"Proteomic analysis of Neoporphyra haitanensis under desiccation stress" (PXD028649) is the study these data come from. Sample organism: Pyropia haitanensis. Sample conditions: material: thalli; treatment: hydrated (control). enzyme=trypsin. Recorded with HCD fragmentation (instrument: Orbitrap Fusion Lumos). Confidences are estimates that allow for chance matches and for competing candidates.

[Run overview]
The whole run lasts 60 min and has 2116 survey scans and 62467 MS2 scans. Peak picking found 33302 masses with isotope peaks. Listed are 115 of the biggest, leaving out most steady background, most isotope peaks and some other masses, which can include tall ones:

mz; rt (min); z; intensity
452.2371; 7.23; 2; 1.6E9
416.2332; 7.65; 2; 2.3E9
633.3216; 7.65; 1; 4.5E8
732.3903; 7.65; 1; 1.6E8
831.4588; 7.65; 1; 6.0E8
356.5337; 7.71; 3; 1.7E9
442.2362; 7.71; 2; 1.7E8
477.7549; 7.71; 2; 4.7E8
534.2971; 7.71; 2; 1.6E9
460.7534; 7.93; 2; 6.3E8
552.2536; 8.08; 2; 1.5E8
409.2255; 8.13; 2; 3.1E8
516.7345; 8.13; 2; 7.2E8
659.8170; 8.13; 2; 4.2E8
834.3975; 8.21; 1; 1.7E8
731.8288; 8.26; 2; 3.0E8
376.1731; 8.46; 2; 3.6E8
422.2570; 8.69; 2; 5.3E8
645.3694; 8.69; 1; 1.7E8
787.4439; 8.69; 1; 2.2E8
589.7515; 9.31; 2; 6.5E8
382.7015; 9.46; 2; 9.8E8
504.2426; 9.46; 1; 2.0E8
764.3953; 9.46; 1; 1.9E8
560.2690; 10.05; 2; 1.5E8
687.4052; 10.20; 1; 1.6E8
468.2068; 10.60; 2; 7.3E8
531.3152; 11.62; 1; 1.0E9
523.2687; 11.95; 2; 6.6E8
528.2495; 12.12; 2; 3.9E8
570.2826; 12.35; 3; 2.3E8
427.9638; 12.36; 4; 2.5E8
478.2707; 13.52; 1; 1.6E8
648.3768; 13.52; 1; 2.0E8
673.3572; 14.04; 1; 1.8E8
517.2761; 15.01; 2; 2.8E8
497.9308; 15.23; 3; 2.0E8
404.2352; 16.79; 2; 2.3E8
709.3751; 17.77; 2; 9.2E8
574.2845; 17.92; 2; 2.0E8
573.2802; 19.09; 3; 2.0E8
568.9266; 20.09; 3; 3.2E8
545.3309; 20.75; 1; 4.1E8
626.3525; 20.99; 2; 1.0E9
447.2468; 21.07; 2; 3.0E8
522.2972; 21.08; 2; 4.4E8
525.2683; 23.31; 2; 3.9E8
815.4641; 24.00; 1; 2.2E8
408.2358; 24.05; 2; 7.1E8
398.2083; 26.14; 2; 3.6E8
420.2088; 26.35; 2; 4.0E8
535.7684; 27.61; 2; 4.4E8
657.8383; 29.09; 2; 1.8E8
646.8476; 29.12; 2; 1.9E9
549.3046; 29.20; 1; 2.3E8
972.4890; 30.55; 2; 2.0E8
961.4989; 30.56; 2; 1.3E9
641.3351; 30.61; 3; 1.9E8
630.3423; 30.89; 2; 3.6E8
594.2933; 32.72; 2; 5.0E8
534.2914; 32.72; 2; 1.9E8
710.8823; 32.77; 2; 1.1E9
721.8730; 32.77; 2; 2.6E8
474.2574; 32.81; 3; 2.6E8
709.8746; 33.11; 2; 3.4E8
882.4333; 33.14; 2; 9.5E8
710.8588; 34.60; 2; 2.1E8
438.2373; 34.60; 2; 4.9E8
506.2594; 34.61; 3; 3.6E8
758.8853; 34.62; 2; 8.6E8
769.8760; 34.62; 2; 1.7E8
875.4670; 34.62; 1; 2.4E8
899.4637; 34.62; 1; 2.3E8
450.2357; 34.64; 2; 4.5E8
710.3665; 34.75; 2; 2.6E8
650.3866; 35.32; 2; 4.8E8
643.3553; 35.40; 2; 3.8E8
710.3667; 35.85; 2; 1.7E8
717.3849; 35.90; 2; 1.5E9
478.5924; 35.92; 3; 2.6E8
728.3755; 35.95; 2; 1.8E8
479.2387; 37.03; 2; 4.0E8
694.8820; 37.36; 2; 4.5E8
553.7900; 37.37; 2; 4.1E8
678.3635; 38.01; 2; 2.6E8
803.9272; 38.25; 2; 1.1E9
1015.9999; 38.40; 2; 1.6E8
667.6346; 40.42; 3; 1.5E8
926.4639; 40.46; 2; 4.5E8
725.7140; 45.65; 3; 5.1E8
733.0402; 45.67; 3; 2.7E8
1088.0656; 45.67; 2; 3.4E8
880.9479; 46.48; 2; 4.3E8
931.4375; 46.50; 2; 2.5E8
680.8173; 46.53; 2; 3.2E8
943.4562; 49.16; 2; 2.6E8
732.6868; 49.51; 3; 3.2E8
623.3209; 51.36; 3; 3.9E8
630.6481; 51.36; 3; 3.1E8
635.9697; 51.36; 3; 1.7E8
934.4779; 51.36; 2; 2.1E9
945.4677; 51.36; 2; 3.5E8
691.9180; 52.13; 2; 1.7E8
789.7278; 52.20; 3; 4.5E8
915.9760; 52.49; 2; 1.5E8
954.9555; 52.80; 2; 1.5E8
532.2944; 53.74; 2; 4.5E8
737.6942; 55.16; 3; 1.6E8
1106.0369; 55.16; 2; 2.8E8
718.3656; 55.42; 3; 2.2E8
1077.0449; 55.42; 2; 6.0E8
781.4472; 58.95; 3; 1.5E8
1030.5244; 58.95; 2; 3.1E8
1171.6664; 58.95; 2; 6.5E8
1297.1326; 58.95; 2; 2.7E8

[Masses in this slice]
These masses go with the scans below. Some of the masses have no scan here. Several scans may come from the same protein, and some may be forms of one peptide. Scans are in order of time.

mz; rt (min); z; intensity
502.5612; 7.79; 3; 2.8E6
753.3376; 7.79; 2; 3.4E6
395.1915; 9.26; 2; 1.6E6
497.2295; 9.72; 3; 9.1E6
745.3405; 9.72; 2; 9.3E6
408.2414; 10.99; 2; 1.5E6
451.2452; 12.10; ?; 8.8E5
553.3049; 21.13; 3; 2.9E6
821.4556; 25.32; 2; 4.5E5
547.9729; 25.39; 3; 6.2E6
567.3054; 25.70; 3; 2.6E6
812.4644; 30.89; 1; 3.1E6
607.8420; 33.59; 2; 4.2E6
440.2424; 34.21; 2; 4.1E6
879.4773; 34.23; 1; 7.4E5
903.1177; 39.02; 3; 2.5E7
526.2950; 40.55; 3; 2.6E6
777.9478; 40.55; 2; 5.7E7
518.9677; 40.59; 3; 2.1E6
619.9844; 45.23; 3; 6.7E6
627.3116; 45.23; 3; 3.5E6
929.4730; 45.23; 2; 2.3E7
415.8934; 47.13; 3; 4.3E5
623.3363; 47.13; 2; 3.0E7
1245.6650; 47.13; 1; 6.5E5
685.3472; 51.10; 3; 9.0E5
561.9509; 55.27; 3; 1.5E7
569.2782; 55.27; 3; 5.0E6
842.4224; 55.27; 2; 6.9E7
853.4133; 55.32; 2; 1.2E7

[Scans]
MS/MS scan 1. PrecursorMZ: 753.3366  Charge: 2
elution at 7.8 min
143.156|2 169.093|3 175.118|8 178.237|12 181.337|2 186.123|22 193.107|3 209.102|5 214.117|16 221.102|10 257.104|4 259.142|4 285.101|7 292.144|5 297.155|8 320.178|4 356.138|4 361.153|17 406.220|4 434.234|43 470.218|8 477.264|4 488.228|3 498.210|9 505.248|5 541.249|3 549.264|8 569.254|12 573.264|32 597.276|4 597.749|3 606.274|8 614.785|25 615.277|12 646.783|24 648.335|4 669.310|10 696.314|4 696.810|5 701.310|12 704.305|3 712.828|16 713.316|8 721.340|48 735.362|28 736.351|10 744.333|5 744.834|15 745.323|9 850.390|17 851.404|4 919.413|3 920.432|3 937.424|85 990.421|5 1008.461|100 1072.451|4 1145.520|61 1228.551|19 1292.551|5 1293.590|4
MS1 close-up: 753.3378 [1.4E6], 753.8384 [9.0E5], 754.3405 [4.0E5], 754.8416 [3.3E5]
Likeliest peptide: NVM[+15.9949]HASDSVDSATR - very high, 99%
Protein: Uncharacterized protein (I4F81_012741, A0ACC3CK54, Pyropia yezoensis)
Annotation: 175.118 = y1, 186.123 = a2, 209.102 = int HA, 214.117 = b2, 259.142 = y2-NH3, 285.101 = int M[+15.9949]H, 297.155 = b3-CH4SO, 356.138 = int M[+15.9949]HA, 361.153 = b3, 434.234 = y4, 470.218 = a4, 498.210 = b4, 505.248 = b5-CH4SO, 549.264 = y5, 569.254 = b5, 573.264 = y11^2, 614.785 = y12-CH4SO^2, 646.783 = y12^2, 648.335 = y6, 696.314 = y13^2, 696.810 = y13^2+i, 721.340 = precursor-CH4SO^2, 735.362 = y7, 744.333 = precursor-H2O^2, 744.834 = precursor-NH3^2, 850.390 = y8, 919.413 = y9-H2O, 937.424 = y9, 1008.461 = y10, 1072.451 = b10, 1145.520 = y11, 1228.551 = y12-CH4SO, 1292.551 = y12

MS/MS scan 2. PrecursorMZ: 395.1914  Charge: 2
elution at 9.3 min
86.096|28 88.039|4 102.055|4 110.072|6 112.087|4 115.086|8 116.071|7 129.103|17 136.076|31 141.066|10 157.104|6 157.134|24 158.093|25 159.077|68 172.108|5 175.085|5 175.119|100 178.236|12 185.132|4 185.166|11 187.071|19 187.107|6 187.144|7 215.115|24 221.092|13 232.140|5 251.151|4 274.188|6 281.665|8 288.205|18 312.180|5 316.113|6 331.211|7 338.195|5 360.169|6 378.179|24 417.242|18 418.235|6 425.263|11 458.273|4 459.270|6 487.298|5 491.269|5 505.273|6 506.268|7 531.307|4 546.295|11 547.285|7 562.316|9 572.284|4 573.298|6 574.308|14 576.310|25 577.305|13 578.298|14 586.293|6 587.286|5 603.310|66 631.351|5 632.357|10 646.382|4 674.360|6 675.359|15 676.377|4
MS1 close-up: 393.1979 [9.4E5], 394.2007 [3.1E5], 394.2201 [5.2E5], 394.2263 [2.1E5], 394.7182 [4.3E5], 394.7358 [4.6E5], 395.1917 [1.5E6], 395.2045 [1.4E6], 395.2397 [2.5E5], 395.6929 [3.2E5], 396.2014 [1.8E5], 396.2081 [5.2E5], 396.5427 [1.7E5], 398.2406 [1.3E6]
Likeliest peptide: DAGEELR - very high, 99%
Protein: Uncharacterized protein (I4F81_006802, A0ACC3C311, Pyropia yezoensis)
Annotation: 86.096 = immonium L/I, 88.039 = a1, 102.055 = immonium E, 112.087 = immonium R-NH3, 158.093 = y1-NH3, 159.077 = a2, 175.119 = y1, 187.071 = b2, 288.205 = y2, 316.113 = int GEE, 417.242 = y3, 546.295 = y4, 586.293 = y5-NH3, 603.310 = y5, 674.360 = y6

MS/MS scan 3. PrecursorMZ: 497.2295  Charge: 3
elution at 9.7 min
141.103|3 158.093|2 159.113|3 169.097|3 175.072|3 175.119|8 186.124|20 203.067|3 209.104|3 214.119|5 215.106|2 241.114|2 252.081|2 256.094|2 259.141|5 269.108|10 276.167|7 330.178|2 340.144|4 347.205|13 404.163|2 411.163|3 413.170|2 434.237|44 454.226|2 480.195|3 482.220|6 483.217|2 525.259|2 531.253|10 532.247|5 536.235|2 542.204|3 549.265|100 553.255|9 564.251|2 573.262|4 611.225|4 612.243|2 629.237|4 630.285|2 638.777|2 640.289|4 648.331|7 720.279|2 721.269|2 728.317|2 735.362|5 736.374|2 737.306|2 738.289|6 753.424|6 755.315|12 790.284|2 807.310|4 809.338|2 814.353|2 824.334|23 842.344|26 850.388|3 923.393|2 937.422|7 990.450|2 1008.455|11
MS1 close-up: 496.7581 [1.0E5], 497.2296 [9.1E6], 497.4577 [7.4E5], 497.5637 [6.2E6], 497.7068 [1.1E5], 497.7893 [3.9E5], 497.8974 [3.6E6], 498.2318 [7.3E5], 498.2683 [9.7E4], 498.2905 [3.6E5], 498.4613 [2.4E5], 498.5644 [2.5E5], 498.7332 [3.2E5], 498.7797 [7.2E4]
Compared with scan 1, this peptide measures about 15.99 Da lighter. Recurring here: scan 1's y4, y5, y6, y7, y8, y9, y10 and y11^2. Shifted by that mass, divided by the ion's charge: that scan's b4 to 482.220, b5 to 553.255, y12^2 to 638.777.
Likeliest peptide: NVMHASDSVDSATR - very high, 99%
Protein: Uncharacterized protein (I4F81_012741, A0ACC3CK54, Pyropia yezoensis)
Annotation: 158.093 = y1-NH3, 175.072 = int SD-CO, 175.119 = y1, 186.124 = a2, 203.067 = int SD, 209.104 = int HA, 214.119 = b2, 241.114 = int MH-CO, 259.141 = y2-NH3, 269.108 = int MH, 276.167 = y2, 330.178 = y3-NH3, 340.144 = int MHA, 347.205 = y3, 411.163 = int HASD, 413.170 = b8-NH3^2, 434.237 = y4, 454.226 = a4, 482.220 = b4, 525.259 = a5, 531.253 = y5-H2O, 536.235 = b5-NH3, 549.265 = y5, 553.255 = b5, 564.251 = y11-H2O^2, 573.262 = y11^2, 638.777 = y12^2, 640.289 = b6, 648.331 = y6, 735.362 = y7, 737.306 = b7-H2O, 738.289 = b7-NH3, 755.315 = b7, 814.353 = a8, 824.334 = b8-H2O, 842.344 = b8, 850.388 = y8, 923.393 = b9-H2O, 937.422 = y9, 990.450 = y10-H2O, 1008.455 = y10

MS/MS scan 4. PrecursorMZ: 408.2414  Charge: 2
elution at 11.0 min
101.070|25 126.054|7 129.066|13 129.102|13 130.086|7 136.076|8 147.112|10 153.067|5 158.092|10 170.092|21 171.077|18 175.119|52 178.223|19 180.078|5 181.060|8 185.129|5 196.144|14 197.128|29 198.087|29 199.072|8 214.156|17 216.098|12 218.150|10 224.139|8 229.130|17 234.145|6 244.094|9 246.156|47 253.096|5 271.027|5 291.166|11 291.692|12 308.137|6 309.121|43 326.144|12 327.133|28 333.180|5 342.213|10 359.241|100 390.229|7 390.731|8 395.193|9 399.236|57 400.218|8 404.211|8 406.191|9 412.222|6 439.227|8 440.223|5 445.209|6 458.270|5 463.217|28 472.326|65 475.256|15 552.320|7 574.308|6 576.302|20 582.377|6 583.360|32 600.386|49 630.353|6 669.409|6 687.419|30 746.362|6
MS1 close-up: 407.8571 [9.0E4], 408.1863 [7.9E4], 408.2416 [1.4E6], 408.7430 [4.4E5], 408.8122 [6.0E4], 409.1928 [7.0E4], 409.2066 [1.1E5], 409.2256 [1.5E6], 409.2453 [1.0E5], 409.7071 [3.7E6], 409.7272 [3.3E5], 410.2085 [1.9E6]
Likeliest peptide: QSQILAR - very high, 99%
Protein: Uncharacterized protein (I4F81_006802, A0ACC3C311, Pyropia yezoensis)
Annotation: 101.070 = a1, 158.092 = y1-NH3, 175.119 = y1, 185.129 = int LA, 198.087 = b2-H2O, 199.072 = b2-NH3, 216.098 = b2, 229.130 = y2-NH3, 246.156 = y2, 326.144 = b3-H2O, 327.133 = b3-NH3, 342.213 = y3-NH3, 359.241 = y3, 399.236 = precursor-H2O^2, 439.227 = b4-H2O, 472.326 = y4, 552.320 = b5-H2O, 583.360 = y5-NH3, 600.386 = y5, 669.409 = y6-H2O, 687.419 = y6

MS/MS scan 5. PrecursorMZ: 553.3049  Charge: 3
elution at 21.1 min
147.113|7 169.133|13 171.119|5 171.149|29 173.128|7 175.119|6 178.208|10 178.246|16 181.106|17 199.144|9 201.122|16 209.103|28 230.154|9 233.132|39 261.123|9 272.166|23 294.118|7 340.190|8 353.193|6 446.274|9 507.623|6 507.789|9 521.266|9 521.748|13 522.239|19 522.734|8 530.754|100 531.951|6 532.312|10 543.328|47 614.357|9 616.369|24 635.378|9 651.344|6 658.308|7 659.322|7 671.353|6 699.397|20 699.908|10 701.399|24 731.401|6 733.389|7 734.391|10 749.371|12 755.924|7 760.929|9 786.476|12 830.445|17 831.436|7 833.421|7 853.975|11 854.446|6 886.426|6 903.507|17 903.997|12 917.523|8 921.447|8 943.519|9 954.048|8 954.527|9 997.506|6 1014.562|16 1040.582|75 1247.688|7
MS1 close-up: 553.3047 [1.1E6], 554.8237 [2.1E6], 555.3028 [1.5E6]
Likeliest peptide: M[+15.9949]LGATKPLESAPGTIR - very high, 99%
Protein: Uncharacterized protein (I4F81_012741, A0ACC3CK54, Pyropia yezoensis)
Annotation: 175.119 = y1, 233.132 = a2, 261.123 = b2, 272.166 = y5^2, 340.190 = int PLE, 446.274 = y4, 543.328 = y5, 614.357 = y6, 699.397 = y14^2, 701.399 = y7, 733.389 = b15-H2O^2, 755.924 = y15^2, 830.445 = y8, 943.519 = y9, 1040.582 = y10

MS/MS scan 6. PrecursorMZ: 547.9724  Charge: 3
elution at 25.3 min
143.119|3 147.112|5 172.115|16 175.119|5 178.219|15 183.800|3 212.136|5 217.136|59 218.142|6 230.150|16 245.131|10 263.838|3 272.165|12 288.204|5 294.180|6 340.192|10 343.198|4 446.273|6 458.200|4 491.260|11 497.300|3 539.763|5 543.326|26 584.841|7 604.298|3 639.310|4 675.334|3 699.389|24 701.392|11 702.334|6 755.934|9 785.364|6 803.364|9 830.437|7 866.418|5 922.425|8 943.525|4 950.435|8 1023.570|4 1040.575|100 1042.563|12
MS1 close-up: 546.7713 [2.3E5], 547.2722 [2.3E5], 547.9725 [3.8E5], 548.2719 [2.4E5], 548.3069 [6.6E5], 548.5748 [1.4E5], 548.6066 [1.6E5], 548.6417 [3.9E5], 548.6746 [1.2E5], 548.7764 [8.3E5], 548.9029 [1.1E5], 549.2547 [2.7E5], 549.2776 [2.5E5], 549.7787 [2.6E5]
Relative to scan 5, this peptide measures about 16.00 Da lighter. Recurring here: that scan's y4, y5, y5^2, y7, y8, y9, y10 and y15^2. Moved by the same mass: that scan's b2 to 245.131.
Likeliest peptide: MLGATKPLESAPGTIR - very high, 99%
Protein: Uncharacterized protein (I4F81_012741, A0ACC3CK54, Pyropia yezoensis)
Annotation: 175.119 = y1, 217.136 = a2, 230.150 = int TK, 245.131 = b2, 272.165 = y5^2, 288.204 = y2, 343.198 = int LGAT, 446.273 = y4, 543.326 = y5, 584.841 = y11^2, 699.389 = b7, 701.392 = y7, 755.934 = y15^2, 830.437 = y8, 943.525 = y9, 1040.575 = y10

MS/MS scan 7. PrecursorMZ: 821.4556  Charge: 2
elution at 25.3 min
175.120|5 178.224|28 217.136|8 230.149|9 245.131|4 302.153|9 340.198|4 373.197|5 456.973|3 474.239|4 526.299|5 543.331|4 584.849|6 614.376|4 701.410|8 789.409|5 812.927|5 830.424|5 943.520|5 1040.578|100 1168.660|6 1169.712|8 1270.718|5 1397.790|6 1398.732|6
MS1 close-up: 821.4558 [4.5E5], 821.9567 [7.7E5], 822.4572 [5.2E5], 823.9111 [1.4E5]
Same neutral mass as scan 6, in a different charge state and at about the same time. The peaks in common include that scan's b2, y1, y5, y8, y9, y10 and y11^2.
Likeliest peptide: MLGATKPLESAPGTIR - very high, 99%
Protein: Uncharacterized protein (I4F81_012741, A0ACC3CK54, Pyropia yezoensis)
Annotation: 175.120 = y1, 217.136 = a2, 230.149 = int TK, 245.131 = b2, 302.153 = b3, 373.197 = b4, 474.239 = b5, 526.299 = y5-NH3, 543.331 = y5, 584.849 = y11^2, 812.927 = precursor-NH3^2, 830.424 = y8, 943.520 = y9, 1040.578 = y10, 1168.660 = y11, 1397.790 = y14

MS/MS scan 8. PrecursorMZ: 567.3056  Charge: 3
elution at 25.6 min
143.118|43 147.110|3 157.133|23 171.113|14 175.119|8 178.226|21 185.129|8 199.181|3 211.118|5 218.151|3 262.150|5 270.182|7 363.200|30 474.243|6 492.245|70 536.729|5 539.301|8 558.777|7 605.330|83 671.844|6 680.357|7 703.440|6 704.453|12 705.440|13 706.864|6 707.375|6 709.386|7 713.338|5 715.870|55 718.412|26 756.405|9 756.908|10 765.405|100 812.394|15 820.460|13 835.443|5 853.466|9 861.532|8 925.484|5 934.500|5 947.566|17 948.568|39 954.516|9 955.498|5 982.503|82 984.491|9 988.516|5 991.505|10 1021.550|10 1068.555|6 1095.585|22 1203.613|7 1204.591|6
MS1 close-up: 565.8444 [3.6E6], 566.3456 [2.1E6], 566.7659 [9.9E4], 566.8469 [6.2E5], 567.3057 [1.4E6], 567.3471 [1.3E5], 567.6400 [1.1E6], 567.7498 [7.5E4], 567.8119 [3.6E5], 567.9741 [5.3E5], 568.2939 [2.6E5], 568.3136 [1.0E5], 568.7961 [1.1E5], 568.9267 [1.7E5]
Likeliest peptide: none found

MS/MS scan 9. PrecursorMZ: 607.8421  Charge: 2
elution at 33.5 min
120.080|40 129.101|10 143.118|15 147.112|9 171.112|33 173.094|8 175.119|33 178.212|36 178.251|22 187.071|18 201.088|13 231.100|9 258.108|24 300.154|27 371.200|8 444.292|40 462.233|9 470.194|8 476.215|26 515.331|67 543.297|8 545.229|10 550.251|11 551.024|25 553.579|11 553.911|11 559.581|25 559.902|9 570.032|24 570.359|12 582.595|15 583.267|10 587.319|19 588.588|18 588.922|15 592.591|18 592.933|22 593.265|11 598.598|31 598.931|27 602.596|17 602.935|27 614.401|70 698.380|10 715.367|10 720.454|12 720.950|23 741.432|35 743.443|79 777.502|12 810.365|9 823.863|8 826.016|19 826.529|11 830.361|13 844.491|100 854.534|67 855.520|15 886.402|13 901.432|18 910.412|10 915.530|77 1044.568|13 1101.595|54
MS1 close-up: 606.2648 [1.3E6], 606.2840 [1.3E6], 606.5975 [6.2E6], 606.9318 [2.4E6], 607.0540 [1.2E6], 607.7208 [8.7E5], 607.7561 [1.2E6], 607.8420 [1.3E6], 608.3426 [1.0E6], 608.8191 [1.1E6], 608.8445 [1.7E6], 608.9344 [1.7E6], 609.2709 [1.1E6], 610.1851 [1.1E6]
Likeliest peptide: LGEASE[+14.0157]VAGLVR - low, 40%
Protein: Uncharacterized protein (I4F81_006128, A0ACC3C0U6, Pyropia yezoensis), if the peptide is right
Annotation: 143.118 = a2, 171.112 = b2, 175.119 = y1, 258.108 = int GEA, 300.154 = b3, 444.292 = y4, 515.331 = y5, 583.267 = b6-H2O, 614.401 = y6, 844.491 = y8, 915.530 = y9, 1044.568 = y10, 1101.595 = y11

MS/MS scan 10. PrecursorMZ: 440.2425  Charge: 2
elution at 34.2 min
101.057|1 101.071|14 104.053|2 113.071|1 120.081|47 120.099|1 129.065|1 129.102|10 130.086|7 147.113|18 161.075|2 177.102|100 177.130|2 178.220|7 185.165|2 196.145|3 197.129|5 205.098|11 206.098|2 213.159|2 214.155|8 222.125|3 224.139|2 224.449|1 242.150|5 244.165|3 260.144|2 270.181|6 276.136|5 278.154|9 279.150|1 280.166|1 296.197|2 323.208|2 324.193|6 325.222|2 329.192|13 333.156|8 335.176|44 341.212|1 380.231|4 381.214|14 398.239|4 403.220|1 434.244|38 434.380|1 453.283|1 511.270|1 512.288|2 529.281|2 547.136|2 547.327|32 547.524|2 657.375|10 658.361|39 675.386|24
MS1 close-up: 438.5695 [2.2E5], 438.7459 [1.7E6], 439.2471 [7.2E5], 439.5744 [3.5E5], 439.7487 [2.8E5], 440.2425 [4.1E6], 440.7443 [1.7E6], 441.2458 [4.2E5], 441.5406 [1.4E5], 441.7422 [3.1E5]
Likeliest peptide: GFQIVGMK - very high, 99%
Protein: Uncharacterized protein (I4F81_012741, A0ACC3CK54, Pyropia yezoensis)
Annotation: 101.071 = immonium Q, 104.053 = immonium M, 120.081 = immonium F, 129.102 = y1-H2O, 130.086 = y1-NH3, 147.113 = y1, 177.102 = a2, 185.165 = int IV-CO, 205.098 = b2, 213.159 = int IV, 214.155 = int QI-CO, 242.150 = int QI, 260.144 = y2-H2O, 270.181 = int IVG, 276.136 = int FQ, 278.154 = y2, 333.156 = b3, 335.176 = y3, 398.239 = int QIVG, 403.220 = y7-NH3^2, 434.244 = y4, 547.327 = y5, 658.361 = y6-NH3, 675.386 = y6

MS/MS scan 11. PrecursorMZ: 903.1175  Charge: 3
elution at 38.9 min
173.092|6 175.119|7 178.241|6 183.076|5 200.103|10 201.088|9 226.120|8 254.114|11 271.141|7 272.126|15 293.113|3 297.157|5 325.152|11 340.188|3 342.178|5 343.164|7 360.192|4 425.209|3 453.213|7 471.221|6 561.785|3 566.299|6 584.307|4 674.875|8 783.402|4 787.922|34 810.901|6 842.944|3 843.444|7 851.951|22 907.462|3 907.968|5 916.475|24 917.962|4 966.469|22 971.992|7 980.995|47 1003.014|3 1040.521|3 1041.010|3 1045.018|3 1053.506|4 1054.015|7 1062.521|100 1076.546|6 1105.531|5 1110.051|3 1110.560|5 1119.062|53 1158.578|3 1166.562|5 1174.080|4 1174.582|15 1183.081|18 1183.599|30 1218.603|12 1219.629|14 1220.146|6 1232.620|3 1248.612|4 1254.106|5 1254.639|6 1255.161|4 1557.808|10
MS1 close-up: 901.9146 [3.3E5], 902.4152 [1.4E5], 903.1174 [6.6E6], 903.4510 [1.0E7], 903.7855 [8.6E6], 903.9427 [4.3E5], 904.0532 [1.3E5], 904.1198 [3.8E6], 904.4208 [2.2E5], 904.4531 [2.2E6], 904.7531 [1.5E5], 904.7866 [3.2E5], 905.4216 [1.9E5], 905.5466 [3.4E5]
Likeliest peptide: not identified

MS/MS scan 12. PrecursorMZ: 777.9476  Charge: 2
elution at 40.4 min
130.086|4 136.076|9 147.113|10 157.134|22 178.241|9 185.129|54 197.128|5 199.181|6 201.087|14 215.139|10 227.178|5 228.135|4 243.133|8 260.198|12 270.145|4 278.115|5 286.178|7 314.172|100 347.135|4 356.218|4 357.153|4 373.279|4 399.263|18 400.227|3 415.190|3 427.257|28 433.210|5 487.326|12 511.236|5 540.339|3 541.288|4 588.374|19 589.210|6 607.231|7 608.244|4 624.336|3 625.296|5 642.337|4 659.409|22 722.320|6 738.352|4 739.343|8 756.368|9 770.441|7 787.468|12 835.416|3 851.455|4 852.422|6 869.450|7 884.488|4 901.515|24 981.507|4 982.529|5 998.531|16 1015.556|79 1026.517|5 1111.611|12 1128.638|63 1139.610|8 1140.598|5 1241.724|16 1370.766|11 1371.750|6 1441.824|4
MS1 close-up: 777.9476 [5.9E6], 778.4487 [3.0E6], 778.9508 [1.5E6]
Likeliest peptide: IAEIINNQATNILK - very high, 99%
Protein: a variant or close relative of Allophycocyanin subunit beta-18 (apcF, Q1XDS1, Pyropia yezoensis)
Annotation: 130.086 = y1-NH3, 147.113 = y1, 157.134 = a2, 185.129 = b2, 199.181 = int II-CO, 201.087 = int AE, 215.139 = int EI-CO, 227.178 = int II, 228.135 = int IN, 243.133 = int EI, 260.198 = y2, 286.178 = a3, 314.172 = b3, 356.218 = int EII, 357.153 = int NNQ, 373.279 = y3, 399.263 = a4, 427.257 = b4, 487.326 = y4, 540.339 = b5, 588.374 = y5, 659.409 = y6, 770.441 = y7-NH3, 787.468 = y7, 884.488 = y8-NH3, 901.515 = y8, 998.531 = y9-NH3, 1015.556 = y9, 1111.611 = y10-NH3, 1128.638 = y10, 1241.724 = y11, 1370.766 = y12

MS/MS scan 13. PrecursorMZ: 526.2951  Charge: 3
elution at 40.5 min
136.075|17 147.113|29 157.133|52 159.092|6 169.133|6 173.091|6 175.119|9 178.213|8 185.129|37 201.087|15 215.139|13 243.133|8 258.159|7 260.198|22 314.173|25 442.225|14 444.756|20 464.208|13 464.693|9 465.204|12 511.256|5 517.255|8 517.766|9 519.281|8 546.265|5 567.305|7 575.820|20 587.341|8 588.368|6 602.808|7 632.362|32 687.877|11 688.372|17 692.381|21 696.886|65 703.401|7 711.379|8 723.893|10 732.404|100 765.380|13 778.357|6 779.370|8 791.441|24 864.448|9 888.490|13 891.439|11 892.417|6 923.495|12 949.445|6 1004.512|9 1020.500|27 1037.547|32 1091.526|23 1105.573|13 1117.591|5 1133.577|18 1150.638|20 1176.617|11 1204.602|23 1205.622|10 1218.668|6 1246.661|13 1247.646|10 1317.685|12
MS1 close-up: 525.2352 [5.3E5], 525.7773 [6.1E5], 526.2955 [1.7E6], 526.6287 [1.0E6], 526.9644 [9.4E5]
Likeliest peptide: unknown

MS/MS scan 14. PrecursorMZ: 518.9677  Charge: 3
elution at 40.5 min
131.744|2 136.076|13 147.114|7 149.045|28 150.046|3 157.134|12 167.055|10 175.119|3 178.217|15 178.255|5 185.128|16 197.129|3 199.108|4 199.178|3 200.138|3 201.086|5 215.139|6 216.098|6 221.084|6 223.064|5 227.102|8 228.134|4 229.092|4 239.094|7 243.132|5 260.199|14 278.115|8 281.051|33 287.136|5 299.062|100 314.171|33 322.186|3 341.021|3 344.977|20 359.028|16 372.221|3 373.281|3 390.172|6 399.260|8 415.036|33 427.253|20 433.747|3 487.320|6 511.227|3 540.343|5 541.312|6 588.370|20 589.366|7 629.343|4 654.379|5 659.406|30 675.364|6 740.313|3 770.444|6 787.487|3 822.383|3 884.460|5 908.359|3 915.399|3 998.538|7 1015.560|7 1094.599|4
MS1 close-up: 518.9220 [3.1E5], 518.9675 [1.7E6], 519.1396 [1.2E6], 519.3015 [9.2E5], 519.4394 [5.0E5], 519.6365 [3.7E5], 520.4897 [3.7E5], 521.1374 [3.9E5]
The same neutral mass as scan 12, in a different charge state and at about the same time. Recurring here: scan 12's b5, y1, y2, y3, y4, y5, y6 and y9.
Likeliest peptide: IAEIINNQATNILK - very high, 99%
Protein: a variant or close relative of Allophycocyanin subunit beta-18 (apcF, Q1XDS1, Pyropia yezoensis)
Annotation: 147.114 = y1, 157.134 = a2, 185.128 = b2, 260.199 = y2, 287.136 = int ATN, 314.171 = b3, 373.281 = y3, 399.260 = a4, 427.253 = b4, 487.320 = y4, 540.343 = b5, 588.370 = y5, 654.379 = b6, 659.406 = y6, 770.444 = y7-NH3, 998.538 = y9-NH3, 1015.560 = y9

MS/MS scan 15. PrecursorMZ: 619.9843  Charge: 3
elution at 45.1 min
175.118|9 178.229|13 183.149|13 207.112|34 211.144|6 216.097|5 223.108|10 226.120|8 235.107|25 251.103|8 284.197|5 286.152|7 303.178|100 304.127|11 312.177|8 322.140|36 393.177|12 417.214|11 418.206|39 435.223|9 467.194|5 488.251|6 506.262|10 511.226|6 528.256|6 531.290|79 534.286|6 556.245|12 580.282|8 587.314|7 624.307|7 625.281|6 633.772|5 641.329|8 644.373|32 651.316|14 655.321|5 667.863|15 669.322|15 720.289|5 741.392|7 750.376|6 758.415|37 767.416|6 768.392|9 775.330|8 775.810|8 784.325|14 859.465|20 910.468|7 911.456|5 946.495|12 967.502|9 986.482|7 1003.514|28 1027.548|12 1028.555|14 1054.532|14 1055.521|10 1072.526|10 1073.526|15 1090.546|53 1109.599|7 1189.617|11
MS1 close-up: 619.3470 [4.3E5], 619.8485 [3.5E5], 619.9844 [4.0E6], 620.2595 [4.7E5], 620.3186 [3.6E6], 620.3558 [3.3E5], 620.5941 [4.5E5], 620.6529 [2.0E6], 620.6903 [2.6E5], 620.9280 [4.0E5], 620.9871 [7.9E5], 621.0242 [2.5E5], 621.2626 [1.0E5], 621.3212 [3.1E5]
Likeliest peptide: YASYALVSGSTNILDQR - very high, 99%
Protein: Allophycocyanin subunit beta-18 (apcF, Q1XDS1, Pyropia yezoensis)
Annotation: 175.118 = y1, 207.112 = a2, 216.097 = int TN, 223.108 = int SY-CO, 235.107 = b2, 251.103 = int SY, 284.197 = int ALV, 286.152 = y2-NH3, 303.178 = y2, 304.127 = b3-H2O, 322.140 = b3, 393.177 = int ASYA, 418.206 = y3, 435.223 = int SYAL, 467.194 = b4-H2O, 531.290 = y4, 556.245 = b5, 641.329 = a6, 644.373 = y5, 651.316 = b6-H2O, 669.322 = b6, 741.392 = y6-NH3, 750.376 = b7-H2O, 758.415 = y6, 768.392 = b7, 859.465 = y7, 946.495 = y8, 986.482 = y9-NH3, 1003.514 = y9, 1072.526 = y10-H2O, 1073.526 = y10-NH3, 1090.546 = y10, 1189.617 = y11

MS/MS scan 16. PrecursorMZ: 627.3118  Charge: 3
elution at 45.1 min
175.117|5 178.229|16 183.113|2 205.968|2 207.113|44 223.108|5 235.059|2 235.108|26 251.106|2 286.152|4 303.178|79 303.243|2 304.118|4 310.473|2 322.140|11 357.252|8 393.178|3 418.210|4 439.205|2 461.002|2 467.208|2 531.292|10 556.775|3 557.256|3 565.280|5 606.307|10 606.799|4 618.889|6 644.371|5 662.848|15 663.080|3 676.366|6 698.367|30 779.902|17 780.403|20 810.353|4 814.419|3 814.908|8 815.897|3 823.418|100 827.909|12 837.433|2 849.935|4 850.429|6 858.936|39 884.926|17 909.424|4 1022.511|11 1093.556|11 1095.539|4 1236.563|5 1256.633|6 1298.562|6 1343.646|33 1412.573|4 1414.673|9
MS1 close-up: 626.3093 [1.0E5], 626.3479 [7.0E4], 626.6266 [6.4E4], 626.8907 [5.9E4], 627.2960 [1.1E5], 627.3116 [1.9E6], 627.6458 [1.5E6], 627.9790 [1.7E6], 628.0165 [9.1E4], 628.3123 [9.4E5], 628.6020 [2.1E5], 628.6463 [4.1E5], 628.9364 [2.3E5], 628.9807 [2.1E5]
Likeliest peptide: not identified

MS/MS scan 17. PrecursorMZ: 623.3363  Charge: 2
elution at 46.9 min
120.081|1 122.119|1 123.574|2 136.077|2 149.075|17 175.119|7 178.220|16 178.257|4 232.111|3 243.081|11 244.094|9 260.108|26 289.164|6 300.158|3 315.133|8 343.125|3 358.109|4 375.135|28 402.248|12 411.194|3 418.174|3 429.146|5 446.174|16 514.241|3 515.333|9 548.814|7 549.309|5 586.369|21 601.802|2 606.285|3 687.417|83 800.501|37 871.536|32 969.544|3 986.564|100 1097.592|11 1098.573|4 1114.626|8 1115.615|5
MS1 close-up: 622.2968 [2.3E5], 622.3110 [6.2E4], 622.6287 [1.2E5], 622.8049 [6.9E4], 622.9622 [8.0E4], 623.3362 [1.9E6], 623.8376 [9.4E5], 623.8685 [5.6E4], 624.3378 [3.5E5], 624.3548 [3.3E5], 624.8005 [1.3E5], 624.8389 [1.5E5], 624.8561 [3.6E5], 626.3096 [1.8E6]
Likeliest peptide: MQDAITAILNR - very high, 99%
Protein: Allophycocyanin subunit beta-18 (apcF, Q1XDS1, Pyropia yezoensis)
Annotation: 175.119 = y1, 232.111 = a2, 243.081 = b2-NH3, 244.094 = int QD, 260.108 = b2, 289.164 = y2, 300.158 = int DAI, 315.133 = int QDA, 358.109 = b3-NH3, 375.135 = b3, 402.248 = y3, 429.146 = b4-NH3, 446.174 = b4, 515.333 = y4, 548.814 = y10-H2O^2, 549.309 = y10-NH3^2, 586.369 = y5, 687.417 = y6, 800.501 = y7, 871.536 = y8, 969.544 = y9-NH3, 986.564 = y9, 1097.592 = y10-NH3, 1114.626 = y10

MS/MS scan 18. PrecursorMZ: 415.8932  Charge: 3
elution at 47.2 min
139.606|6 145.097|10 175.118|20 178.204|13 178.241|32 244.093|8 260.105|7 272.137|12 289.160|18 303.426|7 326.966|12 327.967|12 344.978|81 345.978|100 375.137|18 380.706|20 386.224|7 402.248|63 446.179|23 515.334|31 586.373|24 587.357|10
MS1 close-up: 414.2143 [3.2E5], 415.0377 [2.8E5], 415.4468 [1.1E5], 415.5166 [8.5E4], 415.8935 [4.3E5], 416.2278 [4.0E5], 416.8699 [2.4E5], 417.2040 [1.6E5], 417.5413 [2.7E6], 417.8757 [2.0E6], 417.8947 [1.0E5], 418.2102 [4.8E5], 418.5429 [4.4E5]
Same neutral mass as scan 17, in a different charge state and at about the same time. The peaks in common include scan 17's b2, b3, b4, y1, y2, y3, y4 and y5.
Likeliest peptide: MQDAITAILNR - very high, 99%
Protein: Allophycocyanin subunit beta-18 (apcF, Q1XDS1, Pyropia yezoensis)
Annotation: 175.118 = y1, 244.093 = int QD, 260.105 = b2, 272.137 = y2-NH3, 289.160 = y2, 375.137 = b3, 402.248 = y3, 446.179 = b4, 515.334 = y4, 586.373 = y5

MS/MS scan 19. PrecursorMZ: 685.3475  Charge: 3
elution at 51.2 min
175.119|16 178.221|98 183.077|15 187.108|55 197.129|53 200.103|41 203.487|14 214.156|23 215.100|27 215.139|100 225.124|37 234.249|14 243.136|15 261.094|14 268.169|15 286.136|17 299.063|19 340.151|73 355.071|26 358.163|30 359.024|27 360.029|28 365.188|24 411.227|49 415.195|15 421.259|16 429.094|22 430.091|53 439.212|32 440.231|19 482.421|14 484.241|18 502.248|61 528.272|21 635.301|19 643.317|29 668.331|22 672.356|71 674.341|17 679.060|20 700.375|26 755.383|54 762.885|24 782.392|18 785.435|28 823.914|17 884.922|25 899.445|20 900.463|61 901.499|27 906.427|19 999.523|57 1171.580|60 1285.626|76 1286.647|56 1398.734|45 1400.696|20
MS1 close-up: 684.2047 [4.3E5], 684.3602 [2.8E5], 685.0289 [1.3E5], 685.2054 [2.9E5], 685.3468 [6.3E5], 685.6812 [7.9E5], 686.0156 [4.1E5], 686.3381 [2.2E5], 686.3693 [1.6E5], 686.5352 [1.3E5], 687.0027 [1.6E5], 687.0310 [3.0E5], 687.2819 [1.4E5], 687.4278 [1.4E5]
Likeliest peptide: EIDVAQLNGDVDIAVHSMK - very high, 99%
Protein: Uncharacterized protein (I4F81_006802, A0ACC3C311, Pyropia yezoensis)
Annotation: 200.103 = int AQ, 215.139 = a2, 225.124 = b2-H2O, 243.136 = b2, 340.151 = b3-H2O, 358.163 = b3, 365.188 = y3, 421.259 = int IAVH, 484.241 = y4-H2O, 502.248 = y4, 528.272 = b5, 643.317 = y12^2, 672.356 = y6, 755.383 = y14-NH3^2, 785.435 = y7, 900.463 = y8, 999.523 = y9, 1171.580 = y11, 1285.626 = y12, 1398.734 = y13

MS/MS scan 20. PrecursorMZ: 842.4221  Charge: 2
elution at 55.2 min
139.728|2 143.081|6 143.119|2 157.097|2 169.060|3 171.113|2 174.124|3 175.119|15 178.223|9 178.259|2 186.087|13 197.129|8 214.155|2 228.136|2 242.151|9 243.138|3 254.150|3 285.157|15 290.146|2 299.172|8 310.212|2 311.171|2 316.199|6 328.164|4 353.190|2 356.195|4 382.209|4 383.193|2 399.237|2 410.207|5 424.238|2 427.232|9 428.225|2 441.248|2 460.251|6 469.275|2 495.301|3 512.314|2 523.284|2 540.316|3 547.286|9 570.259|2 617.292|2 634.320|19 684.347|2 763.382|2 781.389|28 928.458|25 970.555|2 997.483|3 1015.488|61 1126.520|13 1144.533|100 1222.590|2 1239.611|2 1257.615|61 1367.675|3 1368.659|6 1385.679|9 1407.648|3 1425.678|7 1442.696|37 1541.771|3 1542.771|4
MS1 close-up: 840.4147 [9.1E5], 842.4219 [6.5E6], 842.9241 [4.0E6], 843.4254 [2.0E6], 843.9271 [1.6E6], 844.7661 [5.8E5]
Likeliest peptide: AAVGQIESFFSSGLDR - very high, 99%
Protein: a variant or close relative of Allophycocyanin subunit beta-18 (apcF, Q1XDS1, Pyropia yezoensis)
Annotation: 143.081 = b2, 143.119 = int AV-CO, 157.097 = int VG, 171.113 = int AV, 175.119 = y1, 186.087 = int GQ, 214.155 = a3, 228.136 = int AVG, 242.151 = b3, 285.157 = int VGQ, 290.146 = y2, 299.172 = b4, 356.195 = int AVGQ, 399.237 = a5, 410.207 = b5-NH3, 427.232 = b5, 460.251 = y4, 523.284 = b6-NH3, 540.316 = b6, 547.286 = y5, 617.292 = y6-NH3, 634.320 = y6, 763.382 = y7-H2O, 781.389 = y7, 928.458 = y8, 997.483 = y9-H2O, 1015.488 = y9, 1126.520 = y10-H2O, 1144.533 = y10, 1239.611 = y11-H2O, 1257.615 = y11, 1367.675 = y12-H2O, 1368.659 = y12-NH3, 1385.679 = y12, 1425.678 = y13-NH3, 1442.696 = y13, 1541.771 = y14, 1542.771 = y14+i

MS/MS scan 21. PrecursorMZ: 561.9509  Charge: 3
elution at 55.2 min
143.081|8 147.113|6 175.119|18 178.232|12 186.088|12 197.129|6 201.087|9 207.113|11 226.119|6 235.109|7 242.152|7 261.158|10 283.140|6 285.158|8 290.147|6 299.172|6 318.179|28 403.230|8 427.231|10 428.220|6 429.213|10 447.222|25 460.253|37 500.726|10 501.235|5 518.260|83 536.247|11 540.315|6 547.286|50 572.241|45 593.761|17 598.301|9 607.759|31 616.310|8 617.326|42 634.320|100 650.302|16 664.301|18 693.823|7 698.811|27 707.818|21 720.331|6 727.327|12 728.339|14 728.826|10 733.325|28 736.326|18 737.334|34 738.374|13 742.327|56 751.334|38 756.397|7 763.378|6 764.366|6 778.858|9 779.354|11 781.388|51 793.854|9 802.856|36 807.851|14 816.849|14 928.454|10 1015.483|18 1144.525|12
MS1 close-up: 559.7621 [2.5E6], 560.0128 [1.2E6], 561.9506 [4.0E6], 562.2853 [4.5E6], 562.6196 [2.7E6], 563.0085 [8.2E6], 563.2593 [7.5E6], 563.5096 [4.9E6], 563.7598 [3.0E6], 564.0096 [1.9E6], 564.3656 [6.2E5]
The same neutral mass as scan 20, in a different charge state and at about the same time. Shared peaks include that scan's y2, y4, y5, y6, y7, y8, y9 and y10.
Likeliest peptide: AAVGQIESFFSSGLDR - very high, 99%
Protein: a variant or close relative of Allophycocyanin subunit beta-18 (apcF, Q1XDS1, Pyropia yezoensis)
Annotation: 143.081 = b2, 175.119 = y1, 242.152 = b3, 285.158 = int VGQ, 290.147 = y2, 299.172 = b4, 403.230 = y3, 427.231 = b5, 460.253 = y4, 540.315 = b6, 547.286 = y5, 616.310 = y6-H2O, 634.320 = y6, 738.374 = b8-H2O, 756.397 = b8, 763.378 = y7-H2O, 764.366 = y7-NH3, 781.388 = y7, 928.454 = y8, 1015.483 = y9, 1144.525 = y10

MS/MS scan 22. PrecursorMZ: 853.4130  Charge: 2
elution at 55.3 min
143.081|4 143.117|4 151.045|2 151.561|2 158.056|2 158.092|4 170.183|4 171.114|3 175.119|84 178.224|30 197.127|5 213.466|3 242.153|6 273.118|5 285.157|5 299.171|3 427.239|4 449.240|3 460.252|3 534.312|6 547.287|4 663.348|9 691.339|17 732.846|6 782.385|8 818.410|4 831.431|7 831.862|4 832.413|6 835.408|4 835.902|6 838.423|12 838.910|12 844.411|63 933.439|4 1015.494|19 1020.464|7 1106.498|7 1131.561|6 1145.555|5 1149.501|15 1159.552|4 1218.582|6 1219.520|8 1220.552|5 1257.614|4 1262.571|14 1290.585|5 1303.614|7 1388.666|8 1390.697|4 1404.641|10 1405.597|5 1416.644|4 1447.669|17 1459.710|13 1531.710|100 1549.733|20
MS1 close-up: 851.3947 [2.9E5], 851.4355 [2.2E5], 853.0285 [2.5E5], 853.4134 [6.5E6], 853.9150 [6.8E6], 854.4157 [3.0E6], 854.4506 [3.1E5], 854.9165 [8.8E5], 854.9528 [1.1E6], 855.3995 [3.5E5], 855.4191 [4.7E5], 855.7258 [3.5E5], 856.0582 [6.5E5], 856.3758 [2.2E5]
Against scan 21, this peptide measures about 21.98 Da heavier. Shared peaks include that scan's b2, b3, b4, b5, y1, y4, y5 and y9.
Likeliest peptide: AAVGQIESFFSSGLDR with a sodium ion in place of a proton (+21.982 Da); the site is not settled - high, 90%
Protein: a variant or close relative of Allophycocyanin subunit beta-18 (apcF, Q1XDS1, Pyropia yezoensis)
Annotation: 143.081 = b2, 143.117 = int AV-CO, 158.092 = y1-NH3, 171.114 = int AV, 175.119 = y1, 242.153 = b3, 273.118 = y2-NH3, 285.157 = int VGQ, 299.171 = b4, 427.239 = b5, 460.252 = y4, 547.287 = y5, 663.348 = a7, 691.339 = b7, 732.846 = y13^2, 782.385 = y14^2, 844.411 = precursor-H2O^2, 1015.494 = y9, 1149.501 = y10-NH3, 1159.552 = b11, 1262.571 = y11-NH3, 1303.614 = b13, 1447.669 = y13-NH3, 1531.710 = b15

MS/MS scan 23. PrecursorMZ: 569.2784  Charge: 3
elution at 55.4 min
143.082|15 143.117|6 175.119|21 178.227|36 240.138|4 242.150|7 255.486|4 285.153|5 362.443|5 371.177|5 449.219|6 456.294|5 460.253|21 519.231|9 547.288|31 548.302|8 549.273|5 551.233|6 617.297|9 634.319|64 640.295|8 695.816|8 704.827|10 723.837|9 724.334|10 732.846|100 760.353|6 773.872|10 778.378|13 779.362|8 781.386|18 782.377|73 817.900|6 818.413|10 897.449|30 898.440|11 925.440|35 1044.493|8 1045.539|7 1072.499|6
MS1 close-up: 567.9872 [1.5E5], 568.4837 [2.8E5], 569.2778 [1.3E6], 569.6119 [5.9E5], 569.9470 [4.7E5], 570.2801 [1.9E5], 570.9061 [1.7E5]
Same neutral mass as scan 22, in a different charge state and at about the same time. Shared peaks include scan 22's b2, b3, y1, y4, y5, y13^2 and y14^2.
Likeliest peptide: AAVGQIESFFSSGLDR and a sodium ion in place of a proton (+21.982 Da), position not fixed by the fragments - high, 90%
Protein: a variant or close relative of Allophycocyanin subunit beta-18 (apcF, Q1XDS1, Pyropia yezoensis)
Annotation: 143.082 = b2, 175.119 = y1, 242.150 = b3, 460.253 = y4, 547.288 = y5, 617.297 = y6-NH3, 634.319 = y6, 640.295 = y11^2, 695.816 = y12-NH3^2, 723.837 = y13-H2O^2, 724.334 = y13-NH3^2, 732.846 = y13^2, 760.353 = b8-H2O, 773.872 = y14-NH3^2, 778.378 = b8, 781.386 = y7, 782.377 = y14^2, 817.900 = y15^2, 897.449 = a9, 925.440 = b9, 1072.499 = b10

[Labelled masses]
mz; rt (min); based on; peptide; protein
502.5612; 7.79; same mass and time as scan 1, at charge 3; NVM[+15.9949]HASDSVDSATR; Uncharacterized protein (A0ACC3CK54)
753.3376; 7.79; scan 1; NVM[+15.9949]HASDSVDSATR; Uncharacterized protein (A0ACC3CK54)
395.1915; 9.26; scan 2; DAGEELR; Uncharacterized protein (A0ACC3C311)
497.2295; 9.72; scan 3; NVMHASDSVDSATR; Uncharacterized protein (A0ACC3CK54)
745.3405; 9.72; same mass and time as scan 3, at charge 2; NVMHASDSVDSATR; Uncharacterized protein (A0ACC3CK54)
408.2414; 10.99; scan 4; QSQILAR; Uncharacterized protein (A0ACC3C311)
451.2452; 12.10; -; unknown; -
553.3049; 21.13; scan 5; M[+15.9949]LGATKPLESAPGTIR; Uncharacterized protein (A0ACC3CK54)
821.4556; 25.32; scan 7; MLGATKPLESAPGTIR; Uncharacterized protein (A0ACC3CK54)
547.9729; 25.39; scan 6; MLGATKPLESAPGTIR; Uncharacterized protein (A0ACC3CK54)
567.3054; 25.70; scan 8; unknown; -
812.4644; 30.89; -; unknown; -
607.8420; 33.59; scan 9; LGEASE[+14.0157]VAGLVR (only a guess); Uncharacterized protein (A0ACC3C0U6), if the peptide is right
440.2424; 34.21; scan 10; GFQIVGMK; Uncharacterized protein (A0ACC3CK54)
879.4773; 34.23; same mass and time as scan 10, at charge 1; GFQIVGMK; Uncharacterized protein (A0ACC3CK54)
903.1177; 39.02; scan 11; unknown; -
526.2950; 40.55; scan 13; unknown; -
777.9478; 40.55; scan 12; IAEIINNQATNILK; a variant or close relative of apcF
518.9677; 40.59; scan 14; IAEIINNQATNILK; a variant or close relative of apcF
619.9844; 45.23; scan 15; YASYALVSGSTNILDQR; apcF
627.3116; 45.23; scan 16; unknown; -
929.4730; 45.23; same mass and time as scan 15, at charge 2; YASYALVSGSTNILDQR; apcF
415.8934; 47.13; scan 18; MQDAITAILNR; apcF
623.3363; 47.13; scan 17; MQDAITAILNR; apcF
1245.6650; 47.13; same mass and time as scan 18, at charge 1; MQDAITAILNR; apcF
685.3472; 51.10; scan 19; EIDVAQLNGDVDIAVHSMK; Uncharacterized protein (A0ACC3C311)
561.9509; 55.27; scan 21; AAVGQIESFFSSGLDR; a variant or close relative of apcF
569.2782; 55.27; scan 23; AAVGQIESFFSSGLDR with a sodium ion in place of a proton (+21.982 Da) (unlocalised); a variant or close relative of apcF
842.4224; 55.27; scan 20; AAVGQIESFFSSGLDR; a variant or close relative of apcF
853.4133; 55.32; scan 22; AAVGQIESFFSSGLDR and a sodium ion in place of a proton (+21.982 Da), position not fixed by the fragments; a variant or close relative of apcF

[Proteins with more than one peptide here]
- Scans 1, 3, 5, 6, 7 and 10: 3 peptides of Uncharacterized protein (I4F81_012741, A0ACC3CK54, Pyropia yezoensis). These scans cover residues 31-38, 89-104 and 114-127 of its 151 residues.
- Scans 2, 4 and 19: 3 peptides of Uncharacterized protein (I4F81_006802, A0ACC3C311, Pyropia yezoensis). These scans cover residues 56-74, 124-130 and 282-288 of its 300 residues.
- Scans 12, 14, 15, 17, 18, 20, 21, 22 and 23: 4 peptides of Allophycocyanin subunit beta-18 (apcF, Q1XDS1, Pyropia yezoensis) or of its close relatives.